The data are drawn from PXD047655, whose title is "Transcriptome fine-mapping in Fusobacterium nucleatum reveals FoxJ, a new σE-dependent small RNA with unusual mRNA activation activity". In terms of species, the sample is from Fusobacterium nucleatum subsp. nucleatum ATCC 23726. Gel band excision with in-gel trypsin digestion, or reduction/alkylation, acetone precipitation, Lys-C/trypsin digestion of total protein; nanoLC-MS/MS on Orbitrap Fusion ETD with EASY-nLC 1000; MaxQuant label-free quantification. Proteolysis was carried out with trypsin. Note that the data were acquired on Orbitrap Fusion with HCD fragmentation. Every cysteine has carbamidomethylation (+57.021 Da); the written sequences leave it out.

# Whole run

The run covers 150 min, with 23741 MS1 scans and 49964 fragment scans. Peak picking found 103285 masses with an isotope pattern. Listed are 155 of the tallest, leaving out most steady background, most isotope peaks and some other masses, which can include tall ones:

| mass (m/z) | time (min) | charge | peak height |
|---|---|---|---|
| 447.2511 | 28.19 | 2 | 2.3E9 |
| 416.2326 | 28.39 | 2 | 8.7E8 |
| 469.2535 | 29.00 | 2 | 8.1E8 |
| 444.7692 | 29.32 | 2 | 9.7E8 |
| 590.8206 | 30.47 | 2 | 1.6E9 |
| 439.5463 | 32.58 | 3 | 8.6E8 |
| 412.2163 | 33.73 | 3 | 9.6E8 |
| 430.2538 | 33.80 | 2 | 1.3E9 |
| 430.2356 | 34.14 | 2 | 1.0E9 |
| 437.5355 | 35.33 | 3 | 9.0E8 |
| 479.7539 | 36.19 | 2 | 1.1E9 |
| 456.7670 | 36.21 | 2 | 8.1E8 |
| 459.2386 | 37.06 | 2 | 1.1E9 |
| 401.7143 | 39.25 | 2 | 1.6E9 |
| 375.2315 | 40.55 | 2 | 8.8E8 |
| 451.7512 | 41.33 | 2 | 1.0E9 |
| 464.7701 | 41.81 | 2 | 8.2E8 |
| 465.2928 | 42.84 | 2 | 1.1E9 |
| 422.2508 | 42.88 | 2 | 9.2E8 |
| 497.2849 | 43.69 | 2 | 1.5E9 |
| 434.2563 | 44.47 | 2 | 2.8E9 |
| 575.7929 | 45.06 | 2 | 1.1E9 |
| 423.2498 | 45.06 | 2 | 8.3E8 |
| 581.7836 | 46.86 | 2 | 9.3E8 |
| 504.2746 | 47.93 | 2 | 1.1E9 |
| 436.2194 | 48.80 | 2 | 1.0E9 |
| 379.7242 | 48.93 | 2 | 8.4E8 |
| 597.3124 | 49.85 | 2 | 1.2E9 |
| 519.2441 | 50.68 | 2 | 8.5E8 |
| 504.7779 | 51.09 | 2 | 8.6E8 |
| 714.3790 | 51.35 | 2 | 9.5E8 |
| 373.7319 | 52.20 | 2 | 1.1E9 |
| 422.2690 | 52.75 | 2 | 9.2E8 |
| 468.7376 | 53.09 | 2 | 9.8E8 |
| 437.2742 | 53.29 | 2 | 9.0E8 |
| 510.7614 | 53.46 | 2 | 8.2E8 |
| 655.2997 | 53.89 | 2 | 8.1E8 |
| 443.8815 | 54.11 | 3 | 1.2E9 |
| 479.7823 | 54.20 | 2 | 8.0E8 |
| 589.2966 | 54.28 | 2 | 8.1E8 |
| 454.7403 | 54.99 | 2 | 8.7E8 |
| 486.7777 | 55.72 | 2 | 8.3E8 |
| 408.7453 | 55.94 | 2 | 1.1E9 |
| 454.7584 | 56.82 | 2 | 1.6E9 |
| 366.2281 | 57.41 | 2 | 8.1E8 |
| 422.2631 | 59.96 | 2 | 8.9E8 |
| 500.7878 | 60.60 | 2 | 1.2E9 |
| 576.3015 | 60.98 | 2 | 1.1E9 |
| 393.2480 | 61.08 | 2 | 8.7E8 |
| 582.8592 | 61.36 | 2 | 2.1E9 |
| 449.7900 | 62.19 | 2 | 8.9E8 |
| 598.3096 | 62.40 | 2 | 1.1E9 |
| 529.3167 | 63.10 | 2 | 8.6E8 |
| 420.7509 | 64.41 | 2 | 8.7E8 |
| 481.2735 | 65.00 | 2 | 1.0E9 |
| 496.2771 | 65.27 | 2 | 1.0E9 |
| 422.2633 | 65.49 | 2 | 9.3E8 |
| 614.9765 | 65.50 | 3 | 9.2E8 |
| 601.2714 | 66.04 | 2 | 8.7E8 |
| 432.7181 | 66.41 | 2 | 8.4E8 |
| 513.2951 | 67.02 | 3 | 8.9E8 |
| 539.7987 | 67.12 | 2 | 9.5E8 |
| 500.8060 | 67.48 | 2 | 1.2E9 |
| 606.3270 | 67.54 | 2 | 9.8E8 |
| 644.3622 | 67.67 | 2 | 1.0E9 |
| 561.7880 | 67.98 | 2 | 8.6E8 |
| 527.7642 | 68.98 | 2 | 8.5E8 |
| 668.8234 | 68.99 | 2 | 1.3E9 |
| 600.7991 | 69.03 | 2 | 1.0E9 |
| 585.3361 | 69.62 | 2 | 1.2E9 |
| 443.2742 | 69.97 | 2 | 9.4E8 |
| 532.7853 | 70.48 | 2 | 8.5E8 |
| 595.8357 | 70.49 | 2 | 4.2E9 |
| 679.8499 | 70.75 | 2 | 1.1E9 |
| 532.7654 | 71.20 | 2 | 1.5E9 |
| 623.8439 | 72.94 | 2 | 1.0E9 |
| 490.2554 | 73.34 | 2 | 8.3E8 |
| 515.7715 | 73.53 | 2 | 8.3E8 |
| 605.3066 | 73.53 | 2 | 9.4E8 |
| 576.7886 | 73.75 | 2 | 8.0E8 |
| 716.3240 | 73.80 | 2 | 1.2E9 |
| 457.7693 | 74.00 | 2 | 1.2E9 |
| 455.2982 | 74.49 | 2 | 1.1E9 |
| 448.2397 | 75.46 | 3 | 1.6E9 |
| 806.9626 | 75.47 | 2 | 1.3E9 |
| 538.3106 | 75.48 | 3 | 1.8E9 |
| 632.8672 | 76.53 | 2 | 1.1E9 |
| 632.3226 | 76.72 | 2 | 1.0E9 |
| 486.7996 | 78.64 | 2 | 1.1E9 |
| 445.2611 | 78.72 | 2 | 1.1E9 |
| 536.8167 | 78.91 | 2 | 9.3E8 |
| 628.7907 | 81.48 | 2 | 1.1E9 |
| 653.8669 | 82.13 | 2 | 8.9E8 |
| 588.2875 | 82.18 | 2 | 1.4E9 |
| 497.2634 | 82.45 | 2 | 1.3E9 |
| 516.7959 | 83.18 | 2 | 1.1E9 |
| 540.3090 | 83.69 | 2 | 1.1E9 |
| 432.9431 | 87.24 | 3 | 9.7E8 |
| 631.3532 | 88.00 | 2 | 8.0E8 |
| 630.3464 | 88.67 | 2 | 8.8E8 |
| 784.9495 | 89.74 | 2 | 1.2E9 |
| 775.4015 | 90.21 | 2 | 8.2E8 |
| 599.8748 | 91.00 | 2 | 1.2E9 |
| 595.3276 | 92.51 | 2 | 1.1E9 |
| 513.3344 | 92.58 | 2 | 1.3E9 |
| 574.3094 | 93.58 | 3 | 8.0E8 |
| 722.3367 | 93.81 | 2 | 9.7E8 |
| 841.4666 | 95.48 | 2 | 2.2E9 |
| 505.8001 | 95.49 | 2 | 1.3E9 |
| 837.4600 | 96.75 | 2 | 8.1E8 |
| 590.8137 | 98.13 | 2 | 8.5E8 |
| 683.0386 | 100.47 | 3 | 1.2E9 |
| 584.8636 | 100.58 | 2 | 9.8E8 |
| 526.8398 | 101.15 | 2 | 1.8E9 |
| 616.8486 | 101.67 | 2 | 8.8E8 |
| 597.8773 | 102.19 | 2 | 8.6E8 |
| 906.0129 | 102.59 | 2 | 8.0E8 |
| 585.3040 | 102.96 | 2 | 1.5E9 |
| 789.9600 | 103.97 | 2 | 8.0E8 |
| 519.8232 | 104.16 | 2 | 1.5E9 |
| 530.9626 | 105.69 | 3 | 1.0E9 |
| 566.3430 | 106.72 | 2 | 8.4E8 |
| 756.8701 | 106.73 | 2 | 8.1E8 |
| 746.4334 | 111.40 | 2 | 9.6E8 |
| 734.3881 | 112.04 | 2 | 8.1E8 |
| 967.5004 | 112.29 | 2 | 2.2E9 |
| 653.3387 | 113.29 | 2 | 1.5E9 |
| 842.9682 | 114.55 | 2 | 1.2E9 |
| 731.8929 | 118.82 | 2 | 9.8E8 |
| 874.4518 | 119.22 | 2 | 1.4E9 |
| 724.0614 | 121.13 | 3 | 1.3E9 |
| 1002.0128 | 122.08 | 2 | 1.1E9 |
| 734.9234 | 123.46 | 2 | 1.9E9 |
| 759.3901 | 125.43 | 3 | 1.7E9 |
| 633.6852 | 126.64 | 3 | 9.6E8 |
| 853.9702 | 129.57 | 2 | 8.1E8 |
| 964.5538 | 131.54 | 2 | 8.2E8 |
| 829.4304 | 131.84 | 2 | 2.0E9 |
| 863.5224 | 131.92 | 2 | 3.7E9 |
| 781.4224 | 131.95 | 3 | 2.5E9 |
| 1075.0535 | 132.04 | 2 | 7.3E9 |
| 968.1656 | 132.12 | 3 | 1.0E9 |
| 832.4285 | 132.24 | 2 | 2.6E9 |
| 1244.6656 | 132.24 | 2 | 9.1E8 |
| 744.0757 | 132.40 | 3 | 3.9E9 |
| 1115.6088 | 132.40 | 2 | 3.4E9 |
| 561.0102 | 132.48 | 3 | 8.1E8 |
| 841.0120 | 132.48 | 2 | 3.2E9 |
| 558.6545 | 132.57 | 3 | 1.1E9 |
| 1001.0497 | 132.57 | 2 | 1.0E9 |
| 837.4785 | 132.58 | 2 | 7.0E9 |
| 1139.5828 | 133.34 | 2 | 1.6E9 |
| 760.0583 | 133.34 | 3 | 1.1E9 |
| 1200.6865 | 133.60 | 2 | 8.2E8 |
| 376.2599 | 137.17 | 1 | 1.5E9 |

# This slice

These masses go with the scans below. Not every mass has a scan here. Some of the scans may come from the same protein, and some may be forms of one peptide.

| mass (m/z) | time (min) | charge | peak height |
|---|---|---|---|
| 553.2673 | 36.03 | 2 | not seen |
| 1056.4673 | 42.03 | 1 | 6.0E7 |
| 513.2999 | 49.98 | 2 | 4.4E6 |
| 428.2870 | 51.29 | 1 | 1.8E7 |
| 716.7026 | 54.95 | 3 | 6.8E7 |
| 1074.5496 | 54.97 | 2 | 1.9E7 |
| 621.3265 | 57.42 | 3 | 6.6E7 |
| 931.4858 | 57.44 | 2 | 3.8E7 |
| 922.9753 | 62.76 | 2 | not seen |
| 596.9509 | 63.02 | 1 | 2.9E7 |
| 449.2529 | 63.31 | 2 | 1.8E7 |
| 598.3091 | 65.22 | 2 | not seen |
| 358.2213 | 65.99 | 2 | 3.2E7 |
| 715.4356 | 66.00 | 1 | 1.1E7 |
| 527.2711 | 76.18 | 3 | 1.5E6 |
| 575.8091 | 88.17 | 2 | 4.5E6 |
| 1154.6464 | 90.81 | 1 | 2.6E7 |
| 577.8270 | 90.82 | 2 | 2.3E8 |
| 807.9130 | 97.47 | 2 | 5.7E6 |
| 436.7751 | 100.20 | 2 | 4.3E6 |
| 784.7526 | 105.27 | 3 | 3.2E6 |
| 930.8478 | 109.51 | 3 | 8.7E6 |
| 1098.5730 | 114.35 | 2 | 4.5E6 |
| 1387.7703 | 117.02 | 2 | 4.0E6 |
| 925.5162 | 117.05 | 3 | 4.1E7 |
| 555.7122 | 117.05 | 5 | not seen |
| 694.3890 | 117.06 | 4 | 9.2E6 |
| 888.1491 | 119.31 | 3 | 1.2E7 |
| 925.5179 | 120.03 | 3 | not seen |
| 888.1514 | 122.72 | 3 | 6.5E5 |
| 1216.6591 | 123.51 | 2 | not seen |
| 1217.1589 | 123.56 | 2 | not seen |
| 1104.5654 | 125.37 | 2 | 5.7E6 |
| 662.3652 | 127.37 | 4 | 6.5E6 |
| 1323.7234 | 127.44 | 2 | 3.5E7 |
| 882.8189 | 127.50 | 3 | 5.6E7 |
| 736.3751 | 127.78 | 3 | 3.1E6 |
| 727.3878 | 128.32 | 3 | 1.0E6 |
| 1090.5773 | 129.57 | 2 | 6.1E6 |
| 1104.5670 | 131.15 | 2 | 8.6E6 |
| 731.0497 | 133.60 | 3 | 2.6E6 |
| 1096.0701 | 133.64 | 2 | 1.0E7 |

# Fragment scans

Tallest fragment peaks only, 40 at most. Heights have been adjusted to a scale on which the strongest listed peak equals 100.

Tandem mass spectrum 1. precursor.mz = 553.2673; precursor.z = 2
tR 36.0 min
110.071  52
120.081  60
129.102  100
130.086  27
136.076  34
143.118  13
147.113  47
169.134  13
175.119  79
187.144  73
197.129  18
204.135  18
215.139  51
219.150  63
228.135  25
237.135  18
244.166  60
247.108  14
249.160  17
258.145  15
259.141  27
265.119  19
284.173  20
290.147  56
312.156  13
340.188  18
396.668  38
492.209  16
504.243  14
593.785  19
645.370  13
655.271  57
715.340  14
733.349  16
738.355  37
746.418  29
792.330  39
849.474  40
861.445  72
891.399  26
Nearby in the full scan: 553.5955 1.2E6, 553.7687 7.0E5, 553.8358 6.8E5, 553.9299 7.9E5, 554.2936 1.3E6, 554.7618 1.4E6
Best candidate: TIVHYSDDR
Est. probability: 0.99
Source protein: UbiD family decarboxylase (HMPREF0397_1769, D5REY4)
Fragment ions:
- H immonium, 110.071
- Y immonium, 136.076
- y1, 175.119
- a2, 187.144
- b2-H2O, 197.129
- b2, 215.139
- y2, 290.147
- y6++, 396.668
- y4, 492.209
- y5, 655.271
- y6, 792.330
- y7, 891.399

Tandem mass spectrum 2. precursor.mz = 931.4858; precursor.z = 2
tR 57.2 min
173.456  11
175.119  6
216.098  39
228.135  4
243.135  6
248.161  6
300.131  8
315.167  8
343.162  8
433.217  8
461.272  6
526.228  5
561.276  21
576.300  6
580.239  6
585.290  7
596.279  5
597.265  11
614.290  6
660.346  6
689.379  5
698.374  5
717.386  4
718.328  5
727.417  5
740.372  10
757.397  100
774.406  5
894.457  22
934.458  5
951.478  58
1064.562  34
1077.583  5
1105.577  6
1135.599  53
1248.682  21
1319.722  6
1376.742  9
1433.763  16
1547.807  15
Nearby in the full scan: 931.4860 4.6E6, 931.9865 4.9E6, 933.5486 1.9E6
Best candidate: TNVNGGAIALGHPVGASGNR
Est. probability: 0.99
Source protein: Acetyl-CoA C-acetyltransferase (atoB, D5RE94)
Fragment ions:
- y1, 175.119
- b2, 216.098
- VGA internal, 228.135
- NGGA internal, 300.131
- b3, 315.167
- y4, 433.217
- b6-NH3, 526.228
- y6, 561.276
- b7-H2O, 596.279
- b7-NH3, 597.265
- b7, 614.290
- y7, 660.346
- y16++, 717.386
- y8-NH3, 740.372
- y8, 757.397
- y17++, 774.406
- y9, 894.457
- y10-NH3, 934.458
- y10, 951.478
- y11, 1064.562
- a12, 1077.583
- b12, 1105.577
- y12, 1135.599
- y13, 1248.682
- y14, 1319.722
- y15, 1376.742
- y16, 1433.763
- y17, 1547.807

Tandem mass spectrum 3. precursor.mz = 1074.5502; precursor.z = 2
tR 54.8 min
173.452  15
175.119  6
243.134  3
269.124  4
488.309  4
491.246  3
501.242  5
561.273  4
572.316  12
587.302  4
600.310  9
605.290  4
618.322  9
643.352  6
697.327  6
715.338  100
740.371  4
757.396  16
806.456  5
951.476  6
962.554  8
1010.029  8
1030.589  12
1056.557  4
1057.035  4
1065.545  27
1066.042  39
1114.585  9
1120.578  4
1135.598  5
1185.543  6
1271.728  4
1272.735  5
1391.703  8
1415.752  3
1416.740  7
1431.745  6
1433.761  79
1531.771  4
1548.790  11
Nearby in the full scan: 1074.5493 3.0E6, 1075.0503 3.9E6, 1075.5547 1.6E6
Compared with scan 2, the neutral mass is about 286.13 Da heavier. The peaks in common include that scan's y1, y6, y8, y10, y12 and y16. Shifted by that mass: that scan's b12 to 1391.703 (b14 here).
Best candidate: ERTNVN[Deamidated]GGAIALGHPVGASGNR
Est. probability: 0.90
Source protein: Acetyl-CoA C-acetyltransferase (atoB, D5RE94)
Fragment ions:
- y1, 175.119
- b2-NH3, 269.124
- b4, 501.242
- y6, 561.273
- a5, 572.316
- b5, 600.310
- b6-H2O, 697.327
- b6, 715.338
- y8-NH3, 740.371
- y8, 757.396
- y10, 951.476
- y21++, 1010.029
- prec-H2O++, 1065.545
- prec-NH3++, 1066.042
- y12, 1135.598
- b14, 1391.703
- y16-H2O, 1415.752
- y16-NH3, 1416.740
- y16, 1433.761
- y17-NH3, 1531.771
- y17, 1548.790

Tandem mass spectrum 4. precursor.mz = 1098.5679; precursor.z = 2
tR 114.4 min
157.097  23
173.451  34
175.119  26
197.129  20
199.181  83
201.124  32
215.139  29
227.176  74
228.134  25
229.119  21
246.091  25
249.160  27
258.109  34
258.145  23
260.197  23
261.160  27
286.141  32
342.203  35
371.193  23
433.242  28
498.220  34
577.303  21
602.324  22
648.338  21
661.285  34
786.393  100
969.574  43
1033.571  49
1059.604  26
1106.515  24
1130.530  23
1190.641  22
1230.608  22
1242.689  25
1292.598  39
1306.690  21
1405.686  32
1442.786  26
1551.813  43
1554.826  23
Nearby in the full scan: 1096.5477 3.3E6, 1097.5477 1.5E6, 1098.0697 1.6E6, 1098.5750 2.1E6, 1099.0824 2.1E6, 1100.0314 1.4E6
Best candidate: GVEYGLASLCIGGGM[Oxidation]GTALILK
Est. probability: 0.60
Source protein: Acetyl-CoA C-acetyltransferase (atoB, D5RE94), if the peptide is right
Fragment ions:
- b2, 157.097
- a3, 258.145
- y2, 260.197
- b3, 286.141
- y11-CH4SO, 969.574
- y11, 1033.571
- y13-CH4SO, 1242.689
- y13, 1306.690

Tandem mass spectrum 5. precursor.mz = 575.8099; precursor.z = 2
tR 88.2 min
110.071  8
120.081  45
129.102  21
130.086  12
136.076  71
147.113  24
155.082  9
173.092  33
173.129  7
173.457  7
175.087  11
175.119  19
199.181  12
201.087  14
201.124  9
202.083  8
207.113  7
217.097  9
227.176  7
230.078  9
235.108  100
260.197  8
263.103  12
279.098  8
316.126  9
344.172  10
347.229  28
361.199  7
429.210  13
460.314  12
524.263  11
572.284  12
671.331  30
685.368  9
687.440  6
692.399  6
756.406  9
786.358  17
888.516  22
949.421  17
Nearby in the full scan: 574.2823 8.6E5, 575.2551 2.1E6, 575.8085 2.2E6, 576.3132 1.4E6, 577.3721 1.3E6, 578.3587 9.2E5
Best candidate: DFSNNLISLK
Est. probability: 0.99
Source protein: UbiD family decarboxylase (HMPREF0397_1769, D5REY4)
Fragment ions:
- F immonium, 120.081
- y1-H2O, 129.102
- y1-NH3, 130.086
- y1, 147.113
- a2, 235.108
- y2, 260.197
- b2, 263.103
- SNN internal, 316.126
- y3, 347.229
- SNNL internal, 429.210
- y4, 460.314
- y6, 687.440
- y8, 888.516

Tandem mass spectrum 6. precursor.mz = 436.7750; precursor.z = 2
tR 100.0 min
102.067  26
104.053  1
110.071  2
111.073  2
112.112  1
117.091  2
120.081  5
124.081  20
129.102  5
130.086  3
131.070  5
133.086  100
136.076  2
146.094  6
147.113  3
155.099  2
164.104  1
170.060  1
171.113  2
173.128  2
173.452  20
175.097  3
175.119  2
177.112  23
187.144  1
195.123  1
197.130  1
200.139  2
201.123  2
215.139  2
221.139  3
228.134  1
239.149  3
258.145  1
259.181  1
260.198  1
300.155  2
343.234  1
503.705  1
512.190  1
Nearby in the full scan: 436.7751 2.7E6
Best candidate: unassigned

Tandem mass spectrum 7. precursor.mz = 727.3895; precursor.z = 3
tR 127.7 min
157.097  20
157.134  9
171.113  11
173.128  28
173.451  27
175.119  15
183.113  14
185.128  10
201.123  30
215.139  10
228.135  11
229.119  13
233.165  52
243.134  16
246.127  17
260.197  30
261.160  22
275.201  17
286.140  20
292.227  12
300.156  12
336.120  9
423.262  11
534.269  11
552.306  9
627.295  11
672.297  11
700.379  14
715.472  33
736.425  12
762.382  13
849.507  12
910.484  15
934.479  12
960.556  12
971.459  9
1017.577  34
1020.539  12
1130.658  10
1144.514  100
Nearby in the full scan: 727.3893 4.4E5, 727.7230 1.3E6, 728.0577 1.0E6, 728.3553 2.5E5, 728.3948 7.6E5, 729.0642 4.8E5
Best candidate: GVEYGLASLCIGGGMGTALILK
Est. probability: 0.90
Source protein: Acetyl-CoA C-acetyltransferase (atoB, D5RE94)
Fragment ions:
- b2, 157.097
- IGG internal, 228.135
- y2, 260.197
- b3, 286.140
- y7, 715.472
- y10, 960.556
- y11, 1017.577
- y12, 1130.658
Likely co-fragmented peptide: IFTPSSREDWLLALEYIK, charge 3, m/z 727.72; its peaks: b2 261.160, y3 423.262, y4 552.306, y6 736.425, y7 849.507

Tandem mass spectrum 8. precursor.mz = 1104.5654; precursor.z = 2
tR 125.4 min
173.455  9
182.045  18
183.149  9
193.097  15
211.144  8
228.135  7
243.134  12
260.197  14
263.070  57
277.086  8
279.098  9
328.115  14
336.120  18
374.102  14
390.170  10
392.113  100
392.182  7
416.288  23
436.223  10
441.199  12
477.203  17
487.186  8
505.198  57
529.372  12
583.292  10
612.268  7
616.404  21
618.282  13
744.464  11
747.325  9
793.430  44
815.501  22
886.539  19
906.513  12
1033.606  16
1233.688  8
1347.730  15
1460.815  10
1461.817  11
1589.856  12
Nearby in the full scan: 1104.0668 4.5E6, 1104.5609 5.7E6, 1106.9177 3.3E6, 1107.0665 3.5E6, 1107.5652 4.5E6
Best candidate: DM[Oxidation]ELIELNEAFAAQSLGVIK via the M+1 peak
Est. probability: 0.90
Source protein: Acetyl-CoA C-acetyltransferase (atoB, D5RE94)
Fragment ions:
- LN internal, 228.135
- EL internal, 243.134
- y2, 260.197
- b2, 263.070
- M[Oxidation]E internal, 277.086
- b3-CH4SO, 328.115
- b3-H2O, 374.102
- M[Oxidation]EL internal, 390.170
- b3, 392.113
- y4, 416.288
- b4-CH4SO, 441.199
- a4, 477.203
- b4-H2O, 487.186
- b4, 505.198
- y5, 529.372
- y6, 616.404
- b5, 618.282
- y7, 744.464
- b6, 747.325
- y8, 815.501
- y9, 886.539
- y10, 1033.606
- y12, 1233.688
- y13, 1347.730
- y14, 1460.815
- y14 M+1, 1461.817
- y15, 1589.856

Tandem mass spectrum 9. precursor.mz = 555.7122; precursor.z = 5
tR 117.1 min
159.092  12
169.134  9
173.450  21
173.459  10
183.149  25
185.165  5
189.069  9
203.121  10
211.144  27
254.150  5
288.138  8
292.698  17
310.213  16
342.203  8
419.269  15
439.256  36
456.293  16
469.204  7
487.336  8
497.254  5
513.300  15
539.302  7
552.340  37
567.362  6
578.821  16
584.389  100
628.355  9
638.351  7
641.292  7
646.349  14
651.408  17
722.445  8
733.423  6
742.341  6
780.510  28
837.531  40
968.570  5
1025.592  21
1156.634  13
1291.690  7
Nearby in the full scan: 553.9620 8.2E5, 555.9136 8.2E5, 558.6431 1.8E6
Best candidate: PLVEIVATGTGGVDPLVMGMGPVPAIRK
Est. probability: 0.99
Source protein: Acetyl-CoA C-acetyltransferase (atoB, D5RE94)
Fragment ions:
- a2, 183.149
- MG internal, 189.069
- b2, 211.144
- GPV internal, 254.150
- VMG internal, 288.138
- y5++, 292.698
- b3, 310.213
- LVE internal, 342.203
- y8++, 419.269
- b4, 439.256
- y4, 487.336
- y10++, 513.300
- b5, 552.340
- y5-NH3, 567.362
- y11++, 578.821
- y5, 584.389
- y12++, 628.355
- b6, 651.408
- b7, 722.445
- y14++, 733.423
- y7, 780.510
- y8, 837.531
- y9, 968.570
- y10, 1025.592
- y11, 1156.634
- b14-H2O, 1291.690

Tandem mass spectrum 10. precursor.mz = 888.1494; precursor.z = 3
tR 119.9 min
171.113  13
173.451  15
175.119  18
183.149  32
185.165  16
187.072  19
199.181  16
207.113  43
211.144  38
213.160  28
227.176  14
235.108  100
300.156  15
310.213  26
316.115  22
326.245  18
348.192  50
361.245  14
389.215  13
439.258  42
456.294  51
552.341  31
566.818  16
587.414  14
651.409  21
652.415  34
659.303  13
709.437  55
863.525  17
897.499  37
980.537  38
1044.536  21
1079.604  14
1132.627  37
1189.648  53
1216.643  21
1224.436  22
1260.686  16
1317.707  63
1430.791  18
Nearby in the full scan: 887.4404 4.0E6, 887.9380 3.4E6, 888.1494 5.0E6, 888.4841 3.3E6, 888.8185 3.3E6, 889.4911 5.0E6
Compared with scan 9, the neutral mass is about 112.10 Da lighter. Recurring here: scan 9's b2, b3, b4, b5 and b6. Shifted by that mass: that scan's y11 to 1044.536 (y10 here).
Best candidate: PLVEIVATGTGGVDPLVM[Oxidation]GMGPVPAIR
Est. probability: 0.90
Source protein: Acetyl-CoA C-acetyltransferase (atoB, D5RE94)
Fragment ions:
- y1, 175.119
- a2, 183.149
- b2, 211.144
- b3, 310.213
- b4, 439.258
- y4, 456.294
- b5, 552.341
- b6, 651.409
- y6, 652.415
- y7, 709.437
- y9, 897.499
- y10-CH4SO, 980.537
- y10, 1044.536
- y11-CH4SO, 1079.604

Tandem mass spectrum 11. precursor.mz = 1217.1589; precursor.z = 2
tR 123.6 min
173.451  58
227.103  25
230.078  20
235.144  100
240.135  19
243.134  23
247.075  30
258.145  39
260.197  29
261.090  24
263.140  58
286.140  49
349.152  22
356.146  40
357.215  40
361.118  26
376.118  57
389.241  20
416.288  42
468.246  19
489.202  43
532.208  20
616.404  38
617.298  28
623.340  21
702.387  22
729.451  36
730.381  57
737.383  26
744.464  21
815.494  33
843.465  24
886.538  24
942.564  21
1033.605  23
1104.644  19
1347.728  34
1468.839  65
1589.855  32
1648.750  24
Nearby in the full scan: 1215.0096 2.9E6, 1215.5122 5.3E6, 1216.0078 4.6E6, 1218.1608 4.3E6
Best candidate: LKDMELIELNEAFAAQSLGVIK via the M+1 peak
Est. probability: 0.90
Source protein: Acetyl-CoA C-acetyltransferase (atoB, D5RE94)
Fragment ions:
- SLG-H2O internal, 240.135
- SLG internal, 258.145
- y2, 260.197
- b3, 357.215
- DME internal, 376.118
- y4, 416.288
- DMEL internal, 489.202
- y6, 616.404
- b5, 617.298
- a6, 702.387
- b6, 730.381
- y7, 744.464
- y8, 815.494
- b7, 843.465
- y9, 886.538
- y10, 1033.605
- y11, 1104.644
- y13, 1347.728
- y15, 1589.855

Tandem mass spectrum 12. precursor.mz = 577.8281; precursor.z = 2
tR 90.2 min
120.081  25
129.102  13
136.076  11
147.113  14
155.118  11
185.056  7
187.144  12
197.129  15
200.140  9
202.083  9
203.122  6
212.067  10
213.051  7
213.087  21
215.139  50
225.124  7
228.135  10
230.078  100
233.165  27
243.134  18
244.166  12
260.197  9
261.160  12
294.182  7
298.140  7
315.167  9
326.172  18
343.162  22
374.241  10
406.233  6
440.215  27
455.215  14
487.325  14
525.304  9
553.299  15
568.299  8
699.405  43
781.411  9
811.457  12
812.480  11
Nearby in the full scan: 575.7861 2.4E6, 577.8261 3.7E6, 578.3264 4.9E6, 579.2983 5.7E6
Best candidate: DNIIPDINIK
Est. probability: 0.90
Source protein: UbiD family decarboxylase (HMPREF0397_1769, D5REY4)
Fragment ions:
- y1-H2O, 129.102
- y1, 147.113
- NI-CO internal, 200.140
- a2, 202.083
- b2-H2O, 212.067
- b2-NH3, 213.051
- PD internal, 213.087
- NI internal, 228.135
- b2, 230.078
- y2, 260.197
- a3, 315.167
- IPD internal, 326.172
- b3, 343.162
- y3, 374.241
- PDIN internal, 440.215
- y4, 487.325
- a5, 525.304
- b5, 553.299
- y6, 699.405
- b7, 781.411

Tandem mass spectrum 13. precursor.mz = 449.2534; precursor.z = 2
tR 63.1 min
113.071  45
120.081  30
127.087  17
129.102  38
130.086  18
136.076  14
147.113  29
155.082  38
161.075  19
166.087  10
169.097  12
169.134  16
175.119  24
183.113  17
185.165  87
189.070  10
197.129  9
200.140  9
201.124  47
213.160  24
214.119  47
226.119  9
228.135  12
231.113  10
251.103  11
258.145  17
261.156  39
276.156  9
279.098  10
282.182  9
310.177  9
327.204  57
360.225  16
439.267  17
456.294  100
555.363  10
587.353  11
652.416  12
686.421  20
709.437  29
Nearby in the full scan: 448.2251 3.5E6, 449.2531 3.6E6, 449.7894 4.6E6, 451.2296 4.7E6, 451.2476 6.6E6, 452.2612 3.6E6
Compared with scan 10, the neutral mass is about 1764.93 Da lighter. The peaks in common include scan 10's y1, y4, y6 and y7.
Best candidate: GMGPVPAIR
Est. probability: 0.99
Source protein: Acetyl-CoA C-acetyltransferase (atoB, D5RE94)
Fragment ions:
- a2, 161.075
- y1, 175.119
- b2, 189.070
- PAI internal, 282.182
- y4-NH3, 439.267
- y4, 456.294
- y5, 555.363
- y6, 652.416
- y7, 709.437

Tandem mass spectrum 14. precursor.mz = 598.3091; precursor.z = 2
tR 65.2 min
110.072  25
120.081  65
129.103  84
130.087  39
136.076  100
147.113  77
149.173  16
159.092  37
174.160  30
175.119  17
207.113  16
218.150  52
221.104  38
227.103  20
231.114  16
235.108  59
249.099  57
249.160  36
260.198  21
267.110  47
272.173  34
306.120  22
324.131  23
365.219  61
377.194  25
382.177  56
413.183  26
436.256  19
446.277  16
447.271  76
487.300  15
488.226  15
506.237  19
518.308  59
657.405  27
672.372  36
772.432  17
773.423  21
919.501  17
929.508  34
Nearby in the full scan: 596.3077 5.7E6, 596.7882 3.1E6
Best candidate: EHGVTPEWIK
Est. probability: 0.99
Source protein: Acetyl-CoA C-acetyltransferase (atoB, D5RE94)
Fragment ions:
- H immonium, 110.072
- y1-H2O, 129.103
- y1-NH3, 130.087
- y1, 147.113
- W immonium, 159.092
- b2-H2O, 249.099
- y2, 260.198
- b2, 267.110
- b3-H2O, 306.120
- b3, 324.131
- PEW internal, 413.183
- y3, 446.277
- b5-H2O, 506.237
- y5, 672.372
- y6, 773.423
- y8, 929.508

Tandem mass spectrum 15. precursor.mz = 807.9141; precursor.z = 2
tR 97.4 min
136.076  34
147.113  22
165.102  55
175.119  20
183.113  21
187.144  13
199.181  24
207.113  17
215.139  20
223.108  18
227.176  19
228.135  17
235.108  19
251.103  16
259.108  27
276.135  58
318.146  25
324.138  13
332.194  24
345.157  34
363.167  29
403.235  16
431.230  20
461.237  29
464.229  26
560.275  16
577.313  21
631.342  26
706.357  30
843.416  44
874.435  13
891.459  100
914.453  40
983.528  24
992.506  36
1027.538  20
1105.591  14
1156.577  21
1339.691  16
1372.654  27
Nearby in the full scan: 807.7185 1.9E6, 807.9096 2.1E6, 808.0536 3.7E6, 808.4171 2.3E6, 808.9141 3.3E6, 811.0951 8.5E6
Best candidate: FQSFLTPYGIENAK
Est. probability: 0.99
Source protein: UbiD family decarboxylase (HMPREF0397_1769, D5REY4)
Fragment ions:
- Y immonium, 136.076
- y1, 147.113
- LT-CO internal, 187.144
- SF-CO internal, 207.113
- LT internal, 215.139
- SF internal, 235.108
- b2-NH3, 259.108
- b2, 276.135
- PYG internal, 318.146
- y3, 332.194
- b3-H2O, 345.157
- b3, 363.167
- PYGI internal, 431.230
- y4, 461.237
- PYGIE internal, 560.275
- y6, 631.342
- b6-H2O, 706.357
- y8-NH3, 874.435
- y8, 891.459
- y9, 992.506
- y10, 1105.591
- y12, 1339.691

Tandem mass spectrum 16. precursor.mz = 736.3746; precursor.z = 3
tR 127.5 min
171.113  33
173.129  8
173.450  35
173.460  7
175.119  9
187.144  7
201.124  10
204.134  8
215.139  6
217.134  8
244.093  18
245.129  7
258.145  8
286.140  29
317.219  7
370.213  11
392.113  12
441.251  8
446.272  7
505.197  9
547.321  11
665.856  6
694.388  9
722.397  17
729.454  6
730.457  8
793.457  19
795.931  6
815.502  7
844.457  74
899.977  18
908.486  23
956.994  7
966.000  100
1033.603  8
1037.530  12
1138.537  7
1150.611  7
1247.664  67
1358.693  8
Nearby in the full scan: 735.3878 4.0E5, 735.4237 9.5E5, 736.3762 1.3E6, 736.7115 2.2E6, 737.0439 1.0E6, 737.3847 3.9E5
Best candidate: DM[Oxidation]ELIELNEAFAAQSLGVIK
Est. probability: 0.35
Source protein: Acetyl-CoA C-acetyltransferase (atoB, D5RE94), if the peptide is right
Fragment ions:
- b3, 392.113
- b4, 505.197
- y13-NH3++, 665.856
- y14-NH3++, 722.397
- y8, 815.502
- y10, 1033.603
- y19-H2O++, 1037.530

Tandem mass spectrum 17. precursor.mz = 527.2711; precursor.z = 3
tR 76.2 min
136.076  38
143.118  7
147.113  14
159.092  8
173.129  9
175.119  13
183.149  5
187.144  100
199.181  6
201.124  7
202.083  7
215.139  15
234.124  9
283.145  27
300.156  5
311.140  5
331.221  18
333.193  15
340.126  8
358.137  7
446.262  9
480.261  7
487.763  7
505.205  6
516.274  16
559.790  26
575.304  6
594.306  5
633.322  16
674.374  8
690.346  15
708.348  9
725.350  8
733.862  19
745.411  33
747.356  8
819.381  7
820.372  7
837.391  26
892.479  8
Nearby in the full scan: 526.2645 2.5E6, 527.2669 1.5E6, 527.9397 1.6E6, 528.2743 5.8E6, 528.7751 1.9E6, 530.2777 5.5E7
Best candidate: LSNFSGPINFGDRR
Est. probability: 0.99
Source protein: UbiD family decarboxylase (HMPREF0397_1769, D5REY4)
Fragment ions:
- a2, 173.129
- y1, 175.119
- b2, 201.124
- y2, 331.221
- y8++, 487.763
- y9++, 516.274
- y10++, 559.790
- y11++, 633.322
- y12++, 690.346
- y13-NH3++, 725.350
- y13++, 733.862
- y6-NH3, 747.356

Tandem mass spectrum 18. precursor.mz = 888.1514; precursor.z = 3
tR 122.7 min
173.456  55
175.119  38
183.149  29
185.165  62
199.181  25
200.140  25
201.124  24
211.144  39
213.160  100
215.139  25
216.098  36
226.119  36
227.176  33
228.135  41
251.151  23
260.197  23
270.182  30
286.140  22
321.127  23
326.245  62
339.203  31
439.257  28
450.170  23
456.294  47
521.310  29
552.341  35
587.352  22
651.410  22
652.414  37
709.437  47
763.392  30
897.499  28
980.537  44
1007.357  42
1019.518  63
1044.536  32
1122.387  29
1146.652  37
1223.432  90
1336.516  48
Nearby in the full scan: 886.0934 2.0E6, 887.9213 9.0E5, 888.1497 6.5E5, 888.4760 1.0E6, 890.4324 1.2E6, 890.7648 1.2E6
The same precursor as scan 10, but 3 min later. The peaks in common include scan 10's b5, b6, y1, y4, y6, y7, y9 and y10.
Best candidate: PLVEIVATGTGGVDPLVM[Oxidation]GMGPVPAIR
Est. probability: 0.90
Source protein: Acetyl-CoA C-acetyltransferase (atoB, D5RE94)
Fragment ions:
- y1, 175.119
- a2, 183.149
- b2, 211.144
- GTG internal, 216.098
- b4, 439.257
- y4, 456.294
- b5, 552.341
- b6, 651.410
- y6, 652.414
- y7, 709.437
- y9, 897.499
- y10-CH4SO, 980.537
- y10, 1044.536

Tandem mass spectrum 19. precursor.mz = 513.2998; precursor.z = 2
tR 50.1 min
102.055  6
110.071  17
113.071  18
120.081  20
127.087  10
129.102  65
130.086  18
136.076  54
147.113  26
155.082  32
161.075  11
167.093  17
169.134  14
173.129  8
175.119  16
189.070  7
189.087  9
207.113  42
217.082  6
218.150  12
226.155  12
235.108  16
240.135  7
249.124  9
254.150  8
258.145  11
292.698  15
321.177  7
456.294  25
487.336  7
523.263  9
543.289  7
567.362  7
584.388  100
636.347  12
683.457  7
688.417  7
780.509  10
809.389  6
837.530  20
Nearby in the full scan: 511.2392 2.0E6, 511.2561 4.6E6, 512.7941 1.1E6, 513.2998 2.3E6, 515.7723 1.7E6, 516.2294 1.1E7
Compared with scan 13, this peptide measures about 128.09 Da heavier. Recurring here: that scan's b2. Moved by the same mass: that scan's y4 to 584.388 (y5 here), y5 to 683.457 (y6 here), y6 to 780.509 (y7 here), y7 to 837.530 (y8 here).
Best candidate: GMGPVPAIRK
Est. probability: 0.99
Source protein: Acetyl-CoA C-acetyltransferase (atoB, D5RE94)
Fragment ions:
- y1-H2O, 129.102
- y1-NH3, 130.086
- y1, 147.113
- a2, 161.075
- b2, 189.070
- GPV internal, 254.150
- y5++, 292.698
- y4, 487.336
- y5-NH3, 567.362
- y5, 584.388
- y6, 683.457
- y7, 780.509
- y8, 837.530

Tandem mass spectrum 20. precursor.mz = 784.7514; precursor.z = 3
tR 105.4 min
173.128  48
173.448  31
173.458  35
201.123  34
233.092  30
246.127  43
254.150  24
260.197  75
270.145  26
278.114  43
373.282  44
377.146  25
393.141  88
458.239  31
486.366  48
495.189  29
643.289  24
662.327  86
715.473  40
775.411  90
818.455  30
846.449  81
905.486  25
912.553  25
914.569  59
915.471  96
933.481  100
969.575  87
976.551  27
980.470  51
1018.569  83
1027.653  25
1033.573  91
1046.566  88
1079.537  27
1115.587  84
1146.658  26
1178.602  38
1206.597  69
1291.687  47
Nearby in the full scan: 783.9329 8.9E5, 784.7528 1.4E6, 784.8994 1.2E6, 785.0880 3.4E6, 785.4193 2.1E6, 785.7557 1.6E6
Best candidate: RGVEYGLASLCIGGGM[Oxidation]GTALILK
Est. probability: 0.99
Source protein: Acetyl-CoA C-acetyltransferase (atoB, D5RE94)
Fragment ions:
- SL-CO internal, 173.128
- SL internal, 201.123
- y2, 260.197
- y3, 373.282
- b9-H2O++, 458.239
- y4, 486.366
- b6, 662.327
- y7, 715.473
- b7, 775.411
- a8, 818.455
- b8, 846.449
- a9, 905.486
- y10-CH4SO, 912.553
- b9-H2O, 915.471
- b9, 933.481
- y11-CH4SO, 969.575
- y10, 976.551
- a10, 1018.569
- y11, 1033.573
- b10, 1046.566
- y12, 1146.658
- a11, 1178.602
- b11, 1206.597

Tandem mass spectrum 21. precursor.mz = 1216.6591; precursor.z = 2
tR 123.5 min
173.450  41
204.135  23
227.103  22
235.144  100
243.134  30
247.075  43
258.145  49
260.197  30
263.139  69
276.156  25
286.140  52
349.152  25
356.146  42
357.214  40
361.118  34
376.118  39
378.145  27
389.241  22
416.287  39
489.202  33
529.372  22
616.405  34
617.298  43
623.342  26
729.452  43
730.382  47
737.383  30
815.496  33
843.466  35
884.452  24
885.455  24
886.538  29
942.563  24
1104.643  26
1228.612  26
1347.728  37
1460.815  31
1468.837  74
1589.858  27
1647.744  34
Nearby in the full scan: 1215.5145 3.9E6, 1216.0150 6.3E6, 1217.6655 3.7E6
Best candidate: LKDMELIELNEAFAAQSLGVIK
Est. probability: 0.99
Source protein: Acetyl-CoA C-acetyltransferase (atoB, D5RE94)
Fragment ions:
- SLG internal, 258.145
- y2, 260.197
- b3, 357.214
- DME internal, 376.118
- y4, 416.287
- DMEL internal, 489.202
- y5, 529.372
- y6, 616.405
- b5, 617.298
- b6, 730.382
- y8, 815.496
- b7, 843.466
- y9, 886.538
- y11, 1104.643
- y13, 1347.728
- y14, 1460.815
- y15, 1589.858

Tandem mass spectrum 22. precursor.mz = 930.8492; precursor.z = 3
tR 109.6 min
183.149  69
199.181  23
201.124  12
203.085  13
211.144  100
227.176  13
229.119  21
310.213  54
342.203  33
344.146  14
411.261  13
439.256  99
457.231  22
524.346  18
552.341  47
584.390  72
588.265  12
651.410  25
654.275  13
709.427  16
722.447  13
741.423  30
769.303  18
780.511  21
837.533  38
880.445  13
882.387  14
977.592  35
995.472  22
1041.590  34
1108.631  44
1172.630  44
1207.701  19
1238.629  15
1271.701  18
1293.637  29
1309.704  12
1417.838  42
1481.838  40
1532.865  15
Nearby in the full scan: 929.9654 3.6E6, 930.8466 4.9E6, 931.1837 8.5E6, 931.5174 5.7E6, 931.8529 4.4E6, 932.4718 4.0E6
Relative to scan 9, this peptide measures about 16.00 Da heavier. The peaks in common include that scan's b3, b4, b5, b6, b7, y5, y7 and y8. Moved by the same mass, divided by the ion's charge: that scan's y10 to 1041.590, y11 to 1172.630, y14++ to 741.423.
Best candidate: PLVEIVATGTGGVDPLVMGM[Oxidation]GPVPAIRK
Est. probability: 0.90
Source protein: Acetyl-CoA C-acetyltransferase (atoB, D5RE94)
Fragment ions:
- a2, 183.149
- VE-CO internal, 201.124
- b2, 211.144
- VE internal, 229.119
- b3, 310.213
- LVE internal, 342.203
- a4, 411.261
- b4, 439.256
- a5, 524.346
- b5, 552.341
- y5, 584.390
- b6, 651.410
- y14-CH4SO++, 709.427
- b7, 722.447
- y14++, 741.423
- y7, 780.511
- y8, 837.533
- y10-CH4SO, 977.592
- y10, 1041.590
- y11-CH4SO, 1108.631
- y11, 1172.630
- y12-CH4SO, 1207.701
- y12, 1271.701
- b14, 1309.704
- y14-CH4SO, 1417.838
- y14, 1481.838
- y15-CH4SO, 1532.865

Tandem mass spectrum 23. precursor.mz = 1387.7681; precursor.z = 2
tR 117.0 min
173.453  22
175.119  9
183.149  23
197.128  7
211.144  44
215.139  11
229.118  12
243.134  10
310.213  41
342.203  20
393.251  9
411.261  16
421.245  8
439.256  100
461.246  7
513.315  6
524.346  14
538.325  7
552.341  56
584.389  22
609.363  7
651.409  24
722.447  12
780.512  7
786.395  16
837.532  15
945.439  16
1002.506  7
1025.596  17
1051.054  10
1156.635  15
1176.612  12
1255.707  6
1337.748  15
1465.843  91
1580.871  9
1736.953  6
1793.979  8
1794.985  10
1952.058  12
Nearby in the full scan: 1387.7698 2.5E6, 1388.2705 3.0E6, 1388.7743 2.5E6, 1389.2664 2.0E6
The same neutral mass as scan 9, at another charge and at about the same time. Shared peaks include scan 9's b5, b6, b7, y5, y7, y8, y10 and y11.
Best candidate: PLVEIVATGTGGVDPLVMGMGPVPAIRK
Est. probability: 0.99
Source protein: Acetyl-CoA C-acetyltransferase (atoB, D5RE94)
Fragment ions:
- a2, 183.149
- PV internal, 197.128
- b2, 211.144
- EI-CO internal, 215.139
- VE internal, 229.118
- EI internal, 243.134
- b3, 310.213
- LVE internal, 342.203
- a4, 411.261
- b4-H2O, 421.245
- b4, 439.256
- a5, 524.346
- b5, 552.341
- y5, 584.389
- b6, 651.409
- b7, 722.447
- y7, 780.512
- y8, 837.532
- y10, 1025.596
- y11, 1156.635
- y12, 1255.707
- y14, 1465.843
- y15, 1580.871
- y17, 1736.953
- y18, 1793.979
- y18 M+1, 1794.985
- y20, 1952.058

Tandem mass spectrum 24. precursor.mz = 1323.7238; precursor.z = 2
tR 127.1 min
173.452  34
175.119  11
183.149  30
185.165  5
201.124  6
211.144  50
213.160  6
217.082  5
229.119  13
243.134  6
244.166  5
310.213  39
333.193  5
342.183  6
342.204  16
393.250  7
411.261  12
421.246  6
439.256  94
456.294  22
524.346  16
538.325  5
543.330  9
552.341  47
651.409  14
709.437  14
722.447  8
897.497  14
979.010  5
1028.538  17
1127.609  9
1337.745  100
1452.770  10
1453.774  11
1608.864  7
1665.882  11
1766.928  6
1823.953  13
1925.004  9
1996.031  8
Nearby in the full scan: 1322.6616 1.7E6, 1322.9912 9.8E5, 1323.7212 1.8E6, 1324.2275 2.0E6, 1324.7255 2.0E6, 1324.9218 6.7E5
Against scan 10, the neutral mass is about 15.99 Da lighter. Shared peaks include scan 10's b3, b4, b5, b6, y1, y4, y7 and y9. Shifted by that mass: that scan's y10 to 1028.538.
Best candidate: PLVEIVATGTGGVDPLVMGMGPVPAIR
Est. probability: 0.99
Source protein: Acetyl-CoA C-acetyltransferase (atoB, D5RE94)
Fragment ions:
- y1, 175.119
- a2, 183.149
- LV-CO internal, 185.165
- VE-CO internal, 201.124
- b2, 211.144
- LV internal, 213.160
- VE internal, 229.119
- EI internal, 243.134
- b3, 310.213
- LVE internal, 342.204
- a4, 411.261
- b4-H2O, 421.246
- b4, 439.256
- y4, 456.294
- a5, 524.346
- b5, 552.341
- b6, 651.409
- y7, 709.437
- b7, 722.447
- y9, 897.497
- y10, 1028.538
- y11, 1127.609
- y13, 1337.745
- y14, 1452.770
- y14 M+1, 1453.774
- y16, 1608.864
- y17, 1665.882
- y18, 1766.928
- y19, 1823.953
- y20, 1925.004
- y21, 1996.031

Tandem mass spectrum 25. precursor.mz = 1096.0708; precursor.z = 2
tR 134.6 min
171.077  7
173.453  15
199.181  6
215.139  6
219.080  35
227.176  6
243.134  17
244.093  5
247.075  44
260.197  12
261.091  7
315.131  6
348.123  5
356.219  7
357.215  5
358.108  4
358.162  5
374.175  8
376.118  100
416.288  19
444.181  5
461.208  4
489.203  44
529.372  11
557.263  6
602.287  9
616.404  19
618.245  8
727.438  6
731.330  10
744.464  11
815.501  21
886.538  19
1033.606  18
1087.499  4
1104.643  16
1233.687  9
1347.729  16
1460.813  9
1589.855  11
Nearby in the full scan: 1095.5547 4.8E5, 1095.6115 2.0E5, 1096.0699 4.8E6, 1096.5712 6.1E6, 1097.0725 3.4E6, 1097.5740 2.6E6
Compared with scan 21, the neutral mass is about 241.18 Da lighter. Shared peaks include that scan's y5, y6, y8, y9, y11, y13, y14 and y15. Shifted by that mass: that scan's b5 to 376.118 (b3 here), b6 to 489.203 (b4 here), b7 to 602.287 (b5 here).
Best candidate: DMELIELNEAFAAQSLGVIK
Est. probability: 0.99
Source protein: Acetyl-CoA C-acetyltransferase (atoB, D5RE94)
Fragment ions:
- LI-CO internal, 199.181
- EL-CO internal, 215.139
- a2, 219.080
- LI internal, 227.176
- EL internal, 243.134
- NE internal, 244.093
- b2, 247.075
- y2, 260.197
- ME internal, 261.091
- NEA internal, 315.131
- a3, 348.123
- ELI internal, 356.219
- SLGV internal, 357.215
- b3-H2O, 358.108
- MEL internal, 374.175
- b3, 376.118
- y4, 416.288
- a4, 461.208
- b4, 489.203
- y5, 529.372
- b5, 602.287
- y6, 616.404
- y7-NH3, 727.438
- b6, 731.330
- y7, 744.464
- y8, 815.501
- y9, 886.538
- y10, 1033.606
- b9, 1087.499
- y11, 1104.643
- y12, 1233.687
- y13, 1347.729
- y14, 1460.813
- y15, 1589.855

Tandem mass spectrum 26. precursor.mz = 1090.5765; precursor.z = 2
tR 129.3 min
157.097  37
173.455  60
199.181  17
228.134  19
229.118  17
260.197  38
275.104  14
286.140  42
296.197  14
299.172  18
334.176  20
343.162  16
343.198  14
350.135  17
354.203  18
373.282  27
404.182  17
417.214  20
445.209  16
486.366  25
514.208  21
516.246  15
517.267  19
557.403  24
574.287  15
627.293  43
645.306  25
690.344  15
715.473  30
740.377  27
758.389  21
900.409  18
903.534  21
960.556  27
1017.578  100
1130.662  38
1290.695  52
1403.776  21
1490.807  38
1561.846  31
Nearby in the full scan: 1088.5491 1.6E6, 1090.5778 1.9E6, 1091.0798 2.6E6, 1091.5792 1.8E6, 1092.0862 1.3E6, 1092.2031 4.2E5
Same neutral mass as scan 7, at another charge, but 2 min later. The peaks in common include scan 7's b2, b3, y2, y7, y10, y11 and y12.
Best candidate: GVEYGLASLCIGGGMGTALILK
Est. probability: 0.99
Source protein: Acetyl-CoA C-acetyltransferase (atoB, D5RE94)
Fragment ions:
- b2, 157.097
- IGG internal, 228.134
- VE internal, 229.118
- y2, 260.197
- b3, 286.140
- YGL internal, 334.176
- GTAL internal, 343.198
- EYG internal, 350.135
- y3, 373.282
- y4, 486.366
- y5, 557.403
- b7, 690.344
- y7, 715.473
- y9, 903.534
- y10, 960.556
- y11, 1017.578
- y12, 1130.662
- y13, 1290.695
- y14, 1403.776
- y15, 1490.807
- y16, 1561.846

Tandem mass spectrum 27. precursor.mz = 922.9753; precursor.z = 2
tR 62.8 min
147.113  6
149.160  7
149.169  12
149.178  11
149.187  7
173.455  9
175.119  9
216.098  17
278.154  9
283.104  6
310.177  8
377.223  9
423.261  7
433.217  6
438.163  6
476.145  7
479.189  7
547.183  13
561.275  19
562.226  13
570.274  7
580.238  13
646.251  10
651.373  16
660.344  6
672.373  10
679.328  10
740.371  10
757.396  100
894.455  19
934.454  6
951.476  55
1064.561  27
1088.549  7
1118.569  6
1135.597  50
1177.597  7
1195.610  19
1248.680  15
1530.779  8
Relative to scan 2, the neutral mass is about 17.02 Da lighter. Shared peaks include scan 2's y1, y4, y6, y7, y8, y11, y12 and y13. Moved by the same mass: scan 2's b12 to 1088.549, y17 to 1530.779.
Best candidate: TNVN[Ammonia-loss]GGAIALGHPVGASGNR
Est. probability: 0.70
Source protein: Acetyl-CoA C-acetyltransferase (atoB, D5RE94), if the peptide is right
Fragment ions:
- y1, 175.119
- b2, 216.098
- N[Ammonia-loss]GGA internal, 283.104
- y4, 433.217
- y6, 561.275
- b7-NH3, 580.238
- y7, 660.344
- y8-NH3, 740.371
- y8, 757.396
- y11, 1064.561
- b12, 1088.549
- y12-NH3, 1118.569
- y12, 1135.597
- y13, 1248.680
- y17, 1530.779

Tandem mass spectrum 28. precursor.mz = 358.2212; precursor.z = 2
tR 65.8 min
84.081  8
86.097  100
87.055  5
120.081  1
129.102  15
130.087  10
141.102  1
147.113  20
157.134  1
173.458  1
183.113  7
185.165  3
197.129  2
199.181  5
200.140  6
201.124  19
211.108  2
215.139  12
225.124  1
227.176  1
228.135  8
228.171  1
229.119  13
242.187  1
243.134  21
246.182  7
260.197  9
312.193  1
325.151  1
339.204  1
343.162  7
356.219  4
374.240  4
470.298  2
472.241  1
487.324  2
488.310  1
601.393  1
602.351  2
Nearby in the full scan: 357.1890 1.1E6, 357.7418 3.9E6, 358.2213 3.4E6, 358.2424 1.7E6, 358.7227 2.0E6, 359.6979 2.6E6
Best candidate: IDVGALK
Est. probability: 0.98
Source protein: a variant or close relative of UbiD family decarboxylase (HMPREF0397_1769, D5REY4)
Fragment ions:
- K-NH3 immonium, 84.081
- L/I immonium, 86.097
- y1-H2O, 129.102
- y1-NH3, 130.087
- y1, 147.113
- a2, 201.124
- b2-H2O, 211.108
- VGA internal, 228.135
- b2, 229.119
- y2-H2O, 242.187
- y2, 260.197
- DVGA internal, 343.162
- y5-NH3, 470.298
- y5, 487.324
- y6, 602.351

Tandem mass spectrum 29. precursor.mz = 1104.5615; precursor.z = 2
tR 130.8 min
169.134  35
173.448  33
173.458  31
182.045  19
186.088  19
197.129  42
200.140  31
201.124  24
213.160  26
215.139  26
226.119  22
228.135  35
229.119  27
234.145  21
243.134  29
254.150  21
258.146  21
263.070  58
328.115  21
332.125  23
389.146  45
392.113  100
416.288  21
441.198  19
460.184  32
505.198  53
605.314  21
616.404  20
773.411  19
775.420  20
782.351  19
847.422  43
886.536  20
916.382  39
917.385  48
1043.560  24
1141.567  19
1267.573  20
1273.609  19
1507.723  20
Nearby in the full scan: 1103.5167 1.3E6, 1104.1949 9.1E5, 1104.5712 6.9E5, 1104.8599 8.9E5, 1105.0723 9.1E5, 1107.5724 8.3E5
Best candidate: DM[Oxidation]ELIELNEAFAAESLGVIK
Est. probability: 0.90
Source protein: Acetyl-CoA C-acetyltransferase (atoB, D5RE94) (or a close relative)
Fragment ions:
- SLG internal, 258.146
- b2, 263.070
- b3-CH4SO, 328.115
- b3, 392.113
- y4, 416.288
- b4-CH4SO, 441.198
- b4, 505.198
- y6, 616.404

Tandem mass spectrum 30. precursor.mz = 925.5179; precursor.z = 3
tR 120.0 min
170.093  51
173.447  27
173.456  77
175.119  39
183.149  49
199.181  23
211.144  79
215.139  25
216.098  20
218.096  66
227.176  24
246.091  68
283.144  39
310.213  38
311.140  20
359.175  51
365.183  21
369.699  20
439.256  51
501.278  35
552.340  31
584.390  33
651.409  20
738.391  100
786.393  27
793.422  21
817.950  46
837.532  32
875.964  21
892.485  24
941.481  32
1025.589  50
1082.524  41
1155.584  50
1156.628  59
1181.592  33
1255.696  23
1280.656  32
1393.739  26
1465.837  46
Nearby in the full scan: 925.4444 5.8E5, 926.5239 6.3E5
The same neutral mass as scan 9, in a different charge state, but 3 min later. Shared peaks include scan 9's b3, b4, b5, b6, y5, y8, y10 and y11.
Best candidate: PLVEIVATGTGGVDPLVMGMGPVPAIRK
Est. probability: 0.90
Source protein: Acetyl-CoA C-acetyltransferase (atoB, D5RE94)
Fragment ions:
- a2, 183.149
- b2, 211.144
- GTG internal, 216.098
- GMG internal, 246.091
- b3, 310.213
- b4, 439.256
- b5, 552.340
- y5, 584.390
- b6, 651.409
- y8, 837.532
- y10, 1025.589
- y11, 1156.628
- y12, 1255.696
- y14, 1465.837

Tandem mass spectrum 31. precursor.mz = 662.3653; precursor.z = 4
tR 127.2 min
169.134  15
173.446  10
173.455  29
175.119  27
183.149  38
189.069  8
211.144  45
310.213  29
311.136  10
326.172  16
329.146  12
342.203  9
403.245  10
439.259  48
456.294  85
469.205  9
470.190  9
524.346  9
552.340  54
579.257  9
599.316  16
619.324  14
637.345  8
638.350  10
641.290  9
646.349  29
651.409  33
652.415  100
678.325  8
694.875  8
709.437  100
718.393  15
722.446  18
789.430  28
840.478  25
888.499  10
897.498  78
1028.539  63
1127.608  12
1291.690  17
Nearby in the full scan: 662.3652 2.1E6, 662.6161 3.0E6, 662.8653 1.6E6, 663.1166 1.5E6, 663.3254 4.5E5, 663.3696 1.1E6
Same neutral mass as scan 24, at another charge and at about the same time. The peaks in common include that scan's b6, b7, y1, y4, y7, y9, y10 and y11.
Best candidate: PLVEIVATGTGGVDPLVMGMGPVPAIR
Est. probability: 0.99
Source protein: Acetyl-CoA C-acetyltransferase (atoB, D5RE94)
Fragment ions:
- y1, 175.119
- a2, 183.149
- MG internal, 189.069
- b2, 211.144
- b3, 310.213
- DPL internal, 326.172
- GGVD internal, 329.146
- LVE internal, 342.203
- b4, 439.259
- y4, 456.294
- a5, 524.346
- b5, 552.340
- b6, 651.409
- y6, 652.415
- y7, 709.437
- b7, 722.446
- y8, 840.478
- y9, 897.498
- y10, 1028.539
- y11, 1127.608
- b14-H2O, 1291.690

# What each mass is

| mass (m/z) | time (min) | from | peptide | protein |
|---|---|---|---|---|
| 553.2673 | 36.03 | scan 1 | TIVHYSDDR | UbiD family decarboxylase (D5REY4) |
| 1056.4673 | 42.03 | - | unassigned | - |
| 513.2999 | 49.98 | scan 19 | GMGPVPAIRK | atoB |
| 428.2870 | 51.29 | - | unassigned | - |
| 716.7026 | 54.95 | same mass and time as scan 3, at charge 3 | ERTNVN[Deamidated]GGAIALGHPVGASGNR | atoB |
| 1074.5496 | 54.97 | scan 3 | ERTNVN[Deamidated]GGAIALGHPVGASGNR | atoB |
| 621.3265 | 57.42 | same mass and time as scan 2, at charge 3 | TNVNGGAIALGHPVGASGNR | atoB |
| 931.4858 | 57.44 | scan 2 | TNVNGGAIALGHPVGASGNR | atoB |
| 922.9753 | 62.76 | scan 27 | TNVN[Ammonia-loss]GGAIALGHPVGASGNR (uncertain) | atoB, if the peptide is right |
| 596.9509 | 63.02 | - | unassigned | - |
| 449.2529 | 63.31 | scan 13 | GMGPVPAIR | atoB |
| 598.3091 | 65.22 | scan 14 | EHGVTPEWIK | atoB |
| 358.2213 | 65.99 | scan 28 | IDVGALK | a variant or close relative of UbiD family decarboxylase (D5REY4) |
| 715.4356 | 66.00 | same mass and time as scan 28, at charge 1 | IDVGALK | a variant or close relative of UbiD family decarboxylase (D5REY4) |
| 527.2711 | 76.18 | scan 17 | LSNFSGPINFGDRR | UbiD family decarboxylase (D5REY4) |
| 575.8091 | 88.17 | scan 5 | DFSNNLISLK | UbiD family decarboxylase (D5REY4) |
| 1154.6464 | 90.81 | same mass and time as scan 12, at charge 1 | DNIIPDINIK | UbiD family decarboxylase (D5REY4) |
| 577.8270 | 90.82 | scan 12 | DNIIPDINIK | UbiD family decarboxylase (D5REY4) |
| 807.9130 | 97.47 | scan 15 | FQSFLTPYGIENAK | UbiD family decarboxylase (D5REY4) |
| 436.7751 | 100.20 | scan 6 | unassigned | - |
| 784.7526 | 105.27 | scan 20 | RGVEYGLASLCIGGGM[Oxidation]GTALILK | atoB |
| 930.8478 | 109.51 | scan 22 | PLVEIVATGTGGVDPLVMGM[Oxidation]GPVPAIRK | atoB |
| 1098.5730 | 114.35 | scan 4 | GVEYGLASLCIGGGM[Oxidation]GTALILK (uncertain) | atoB, if the peptide is right |
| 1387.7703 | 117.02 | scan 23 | PLVEIVATGTGGVDPLVMGMGPVPAIRK | atoB |
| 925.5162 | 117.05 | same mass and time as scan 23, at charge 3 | PLVEIVATGTGGVDPLVMGMGPVPAIRK | atoB |
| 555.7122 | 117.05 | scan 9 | PLVEIVATGTGGVDPLVMGMGPVPAIRK | atoB |
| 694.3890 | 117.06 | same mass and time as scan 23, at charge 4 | PLVEIVATGTGGVDPLVMGMGPVPAIRK | atoB |
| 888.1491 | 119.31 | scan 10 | PLVEIVATGTGGVDPLVM[Oxidation]GMGPVPAIR | atoB |
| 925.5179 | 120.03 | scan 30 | PLVEIVATGTGGVDPLVMGMGPVPAIRK | atoB |
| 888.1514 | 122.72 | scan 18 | PLVEIVATGTGGVDPLVM[Oxidation]GMGPVPAIR | atoB |
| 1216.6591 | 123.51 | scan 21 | LKDMELIELNEAFAAQSLGVIK | atoB |
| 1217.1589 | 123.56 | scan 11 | LKDMELIELNEAFAAQSLGVIK via the M+1 peak | atoB |
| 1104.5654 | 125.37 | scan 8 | DM[Oxidation]ELIELNEAFAAQSLGVIK via the M+1 peak | atoB |
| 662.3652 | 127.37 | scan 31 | PLVEIVATGTGGVDPLVMGMGPVPAIR | atoB |
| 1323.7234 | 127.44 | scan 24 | PLVEIVATGTGGVDPLVMGMGPVPAIR | atoB |
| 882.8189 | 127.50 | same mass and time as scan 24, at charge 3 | PLVEIVATGTGGVDPLVMGMGPVPAIR | atoB |
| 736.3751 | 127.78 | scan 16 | DM[Oxidation]ELIELNEAFAAQSLGVIK (only a guess) | atoB, if the peptide is right |
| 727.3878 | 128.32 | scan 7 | GVEYGLASLCIGGGMGTALILK | atoB |
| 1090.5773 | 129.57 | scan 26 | GVEYGLASLCIGGGMGTALILK | atoB |
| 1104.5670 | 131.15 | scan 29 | DM[Oxidation]ELIELNEAFAAESLGVIK | atoB (or a close relative) |
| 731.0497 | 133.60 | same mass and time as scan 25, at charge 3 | DMELIELNEAFAAQSLGVIK | atoB |
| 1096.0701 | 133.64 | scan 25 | DMELIELNEAFAAQSLGVIK | atoB |

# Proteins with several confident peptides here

- Scans 1, 5, 12, 15, 17 and 28: 6 peptides of UbiD family decarboxylase (HMPREF0397_1769, D5REY4) or of its close relatives.
- Scans 2, 3, 7, 8, 9, 10, 11, 13, 14, 18, 19, 20, 21, 22, 23, 24, 25, 26, 29, 30 and 31: 12 peptides of Acetyl-CoA C-acetyltransferase (atoB, D5RE94). These scans cover residues 272-299, 308-329, 334-365 and 377-399 of its 402 residues. 1 of the peptides could also come from a close relative. Scans 4, 16 and 27 may belong here too.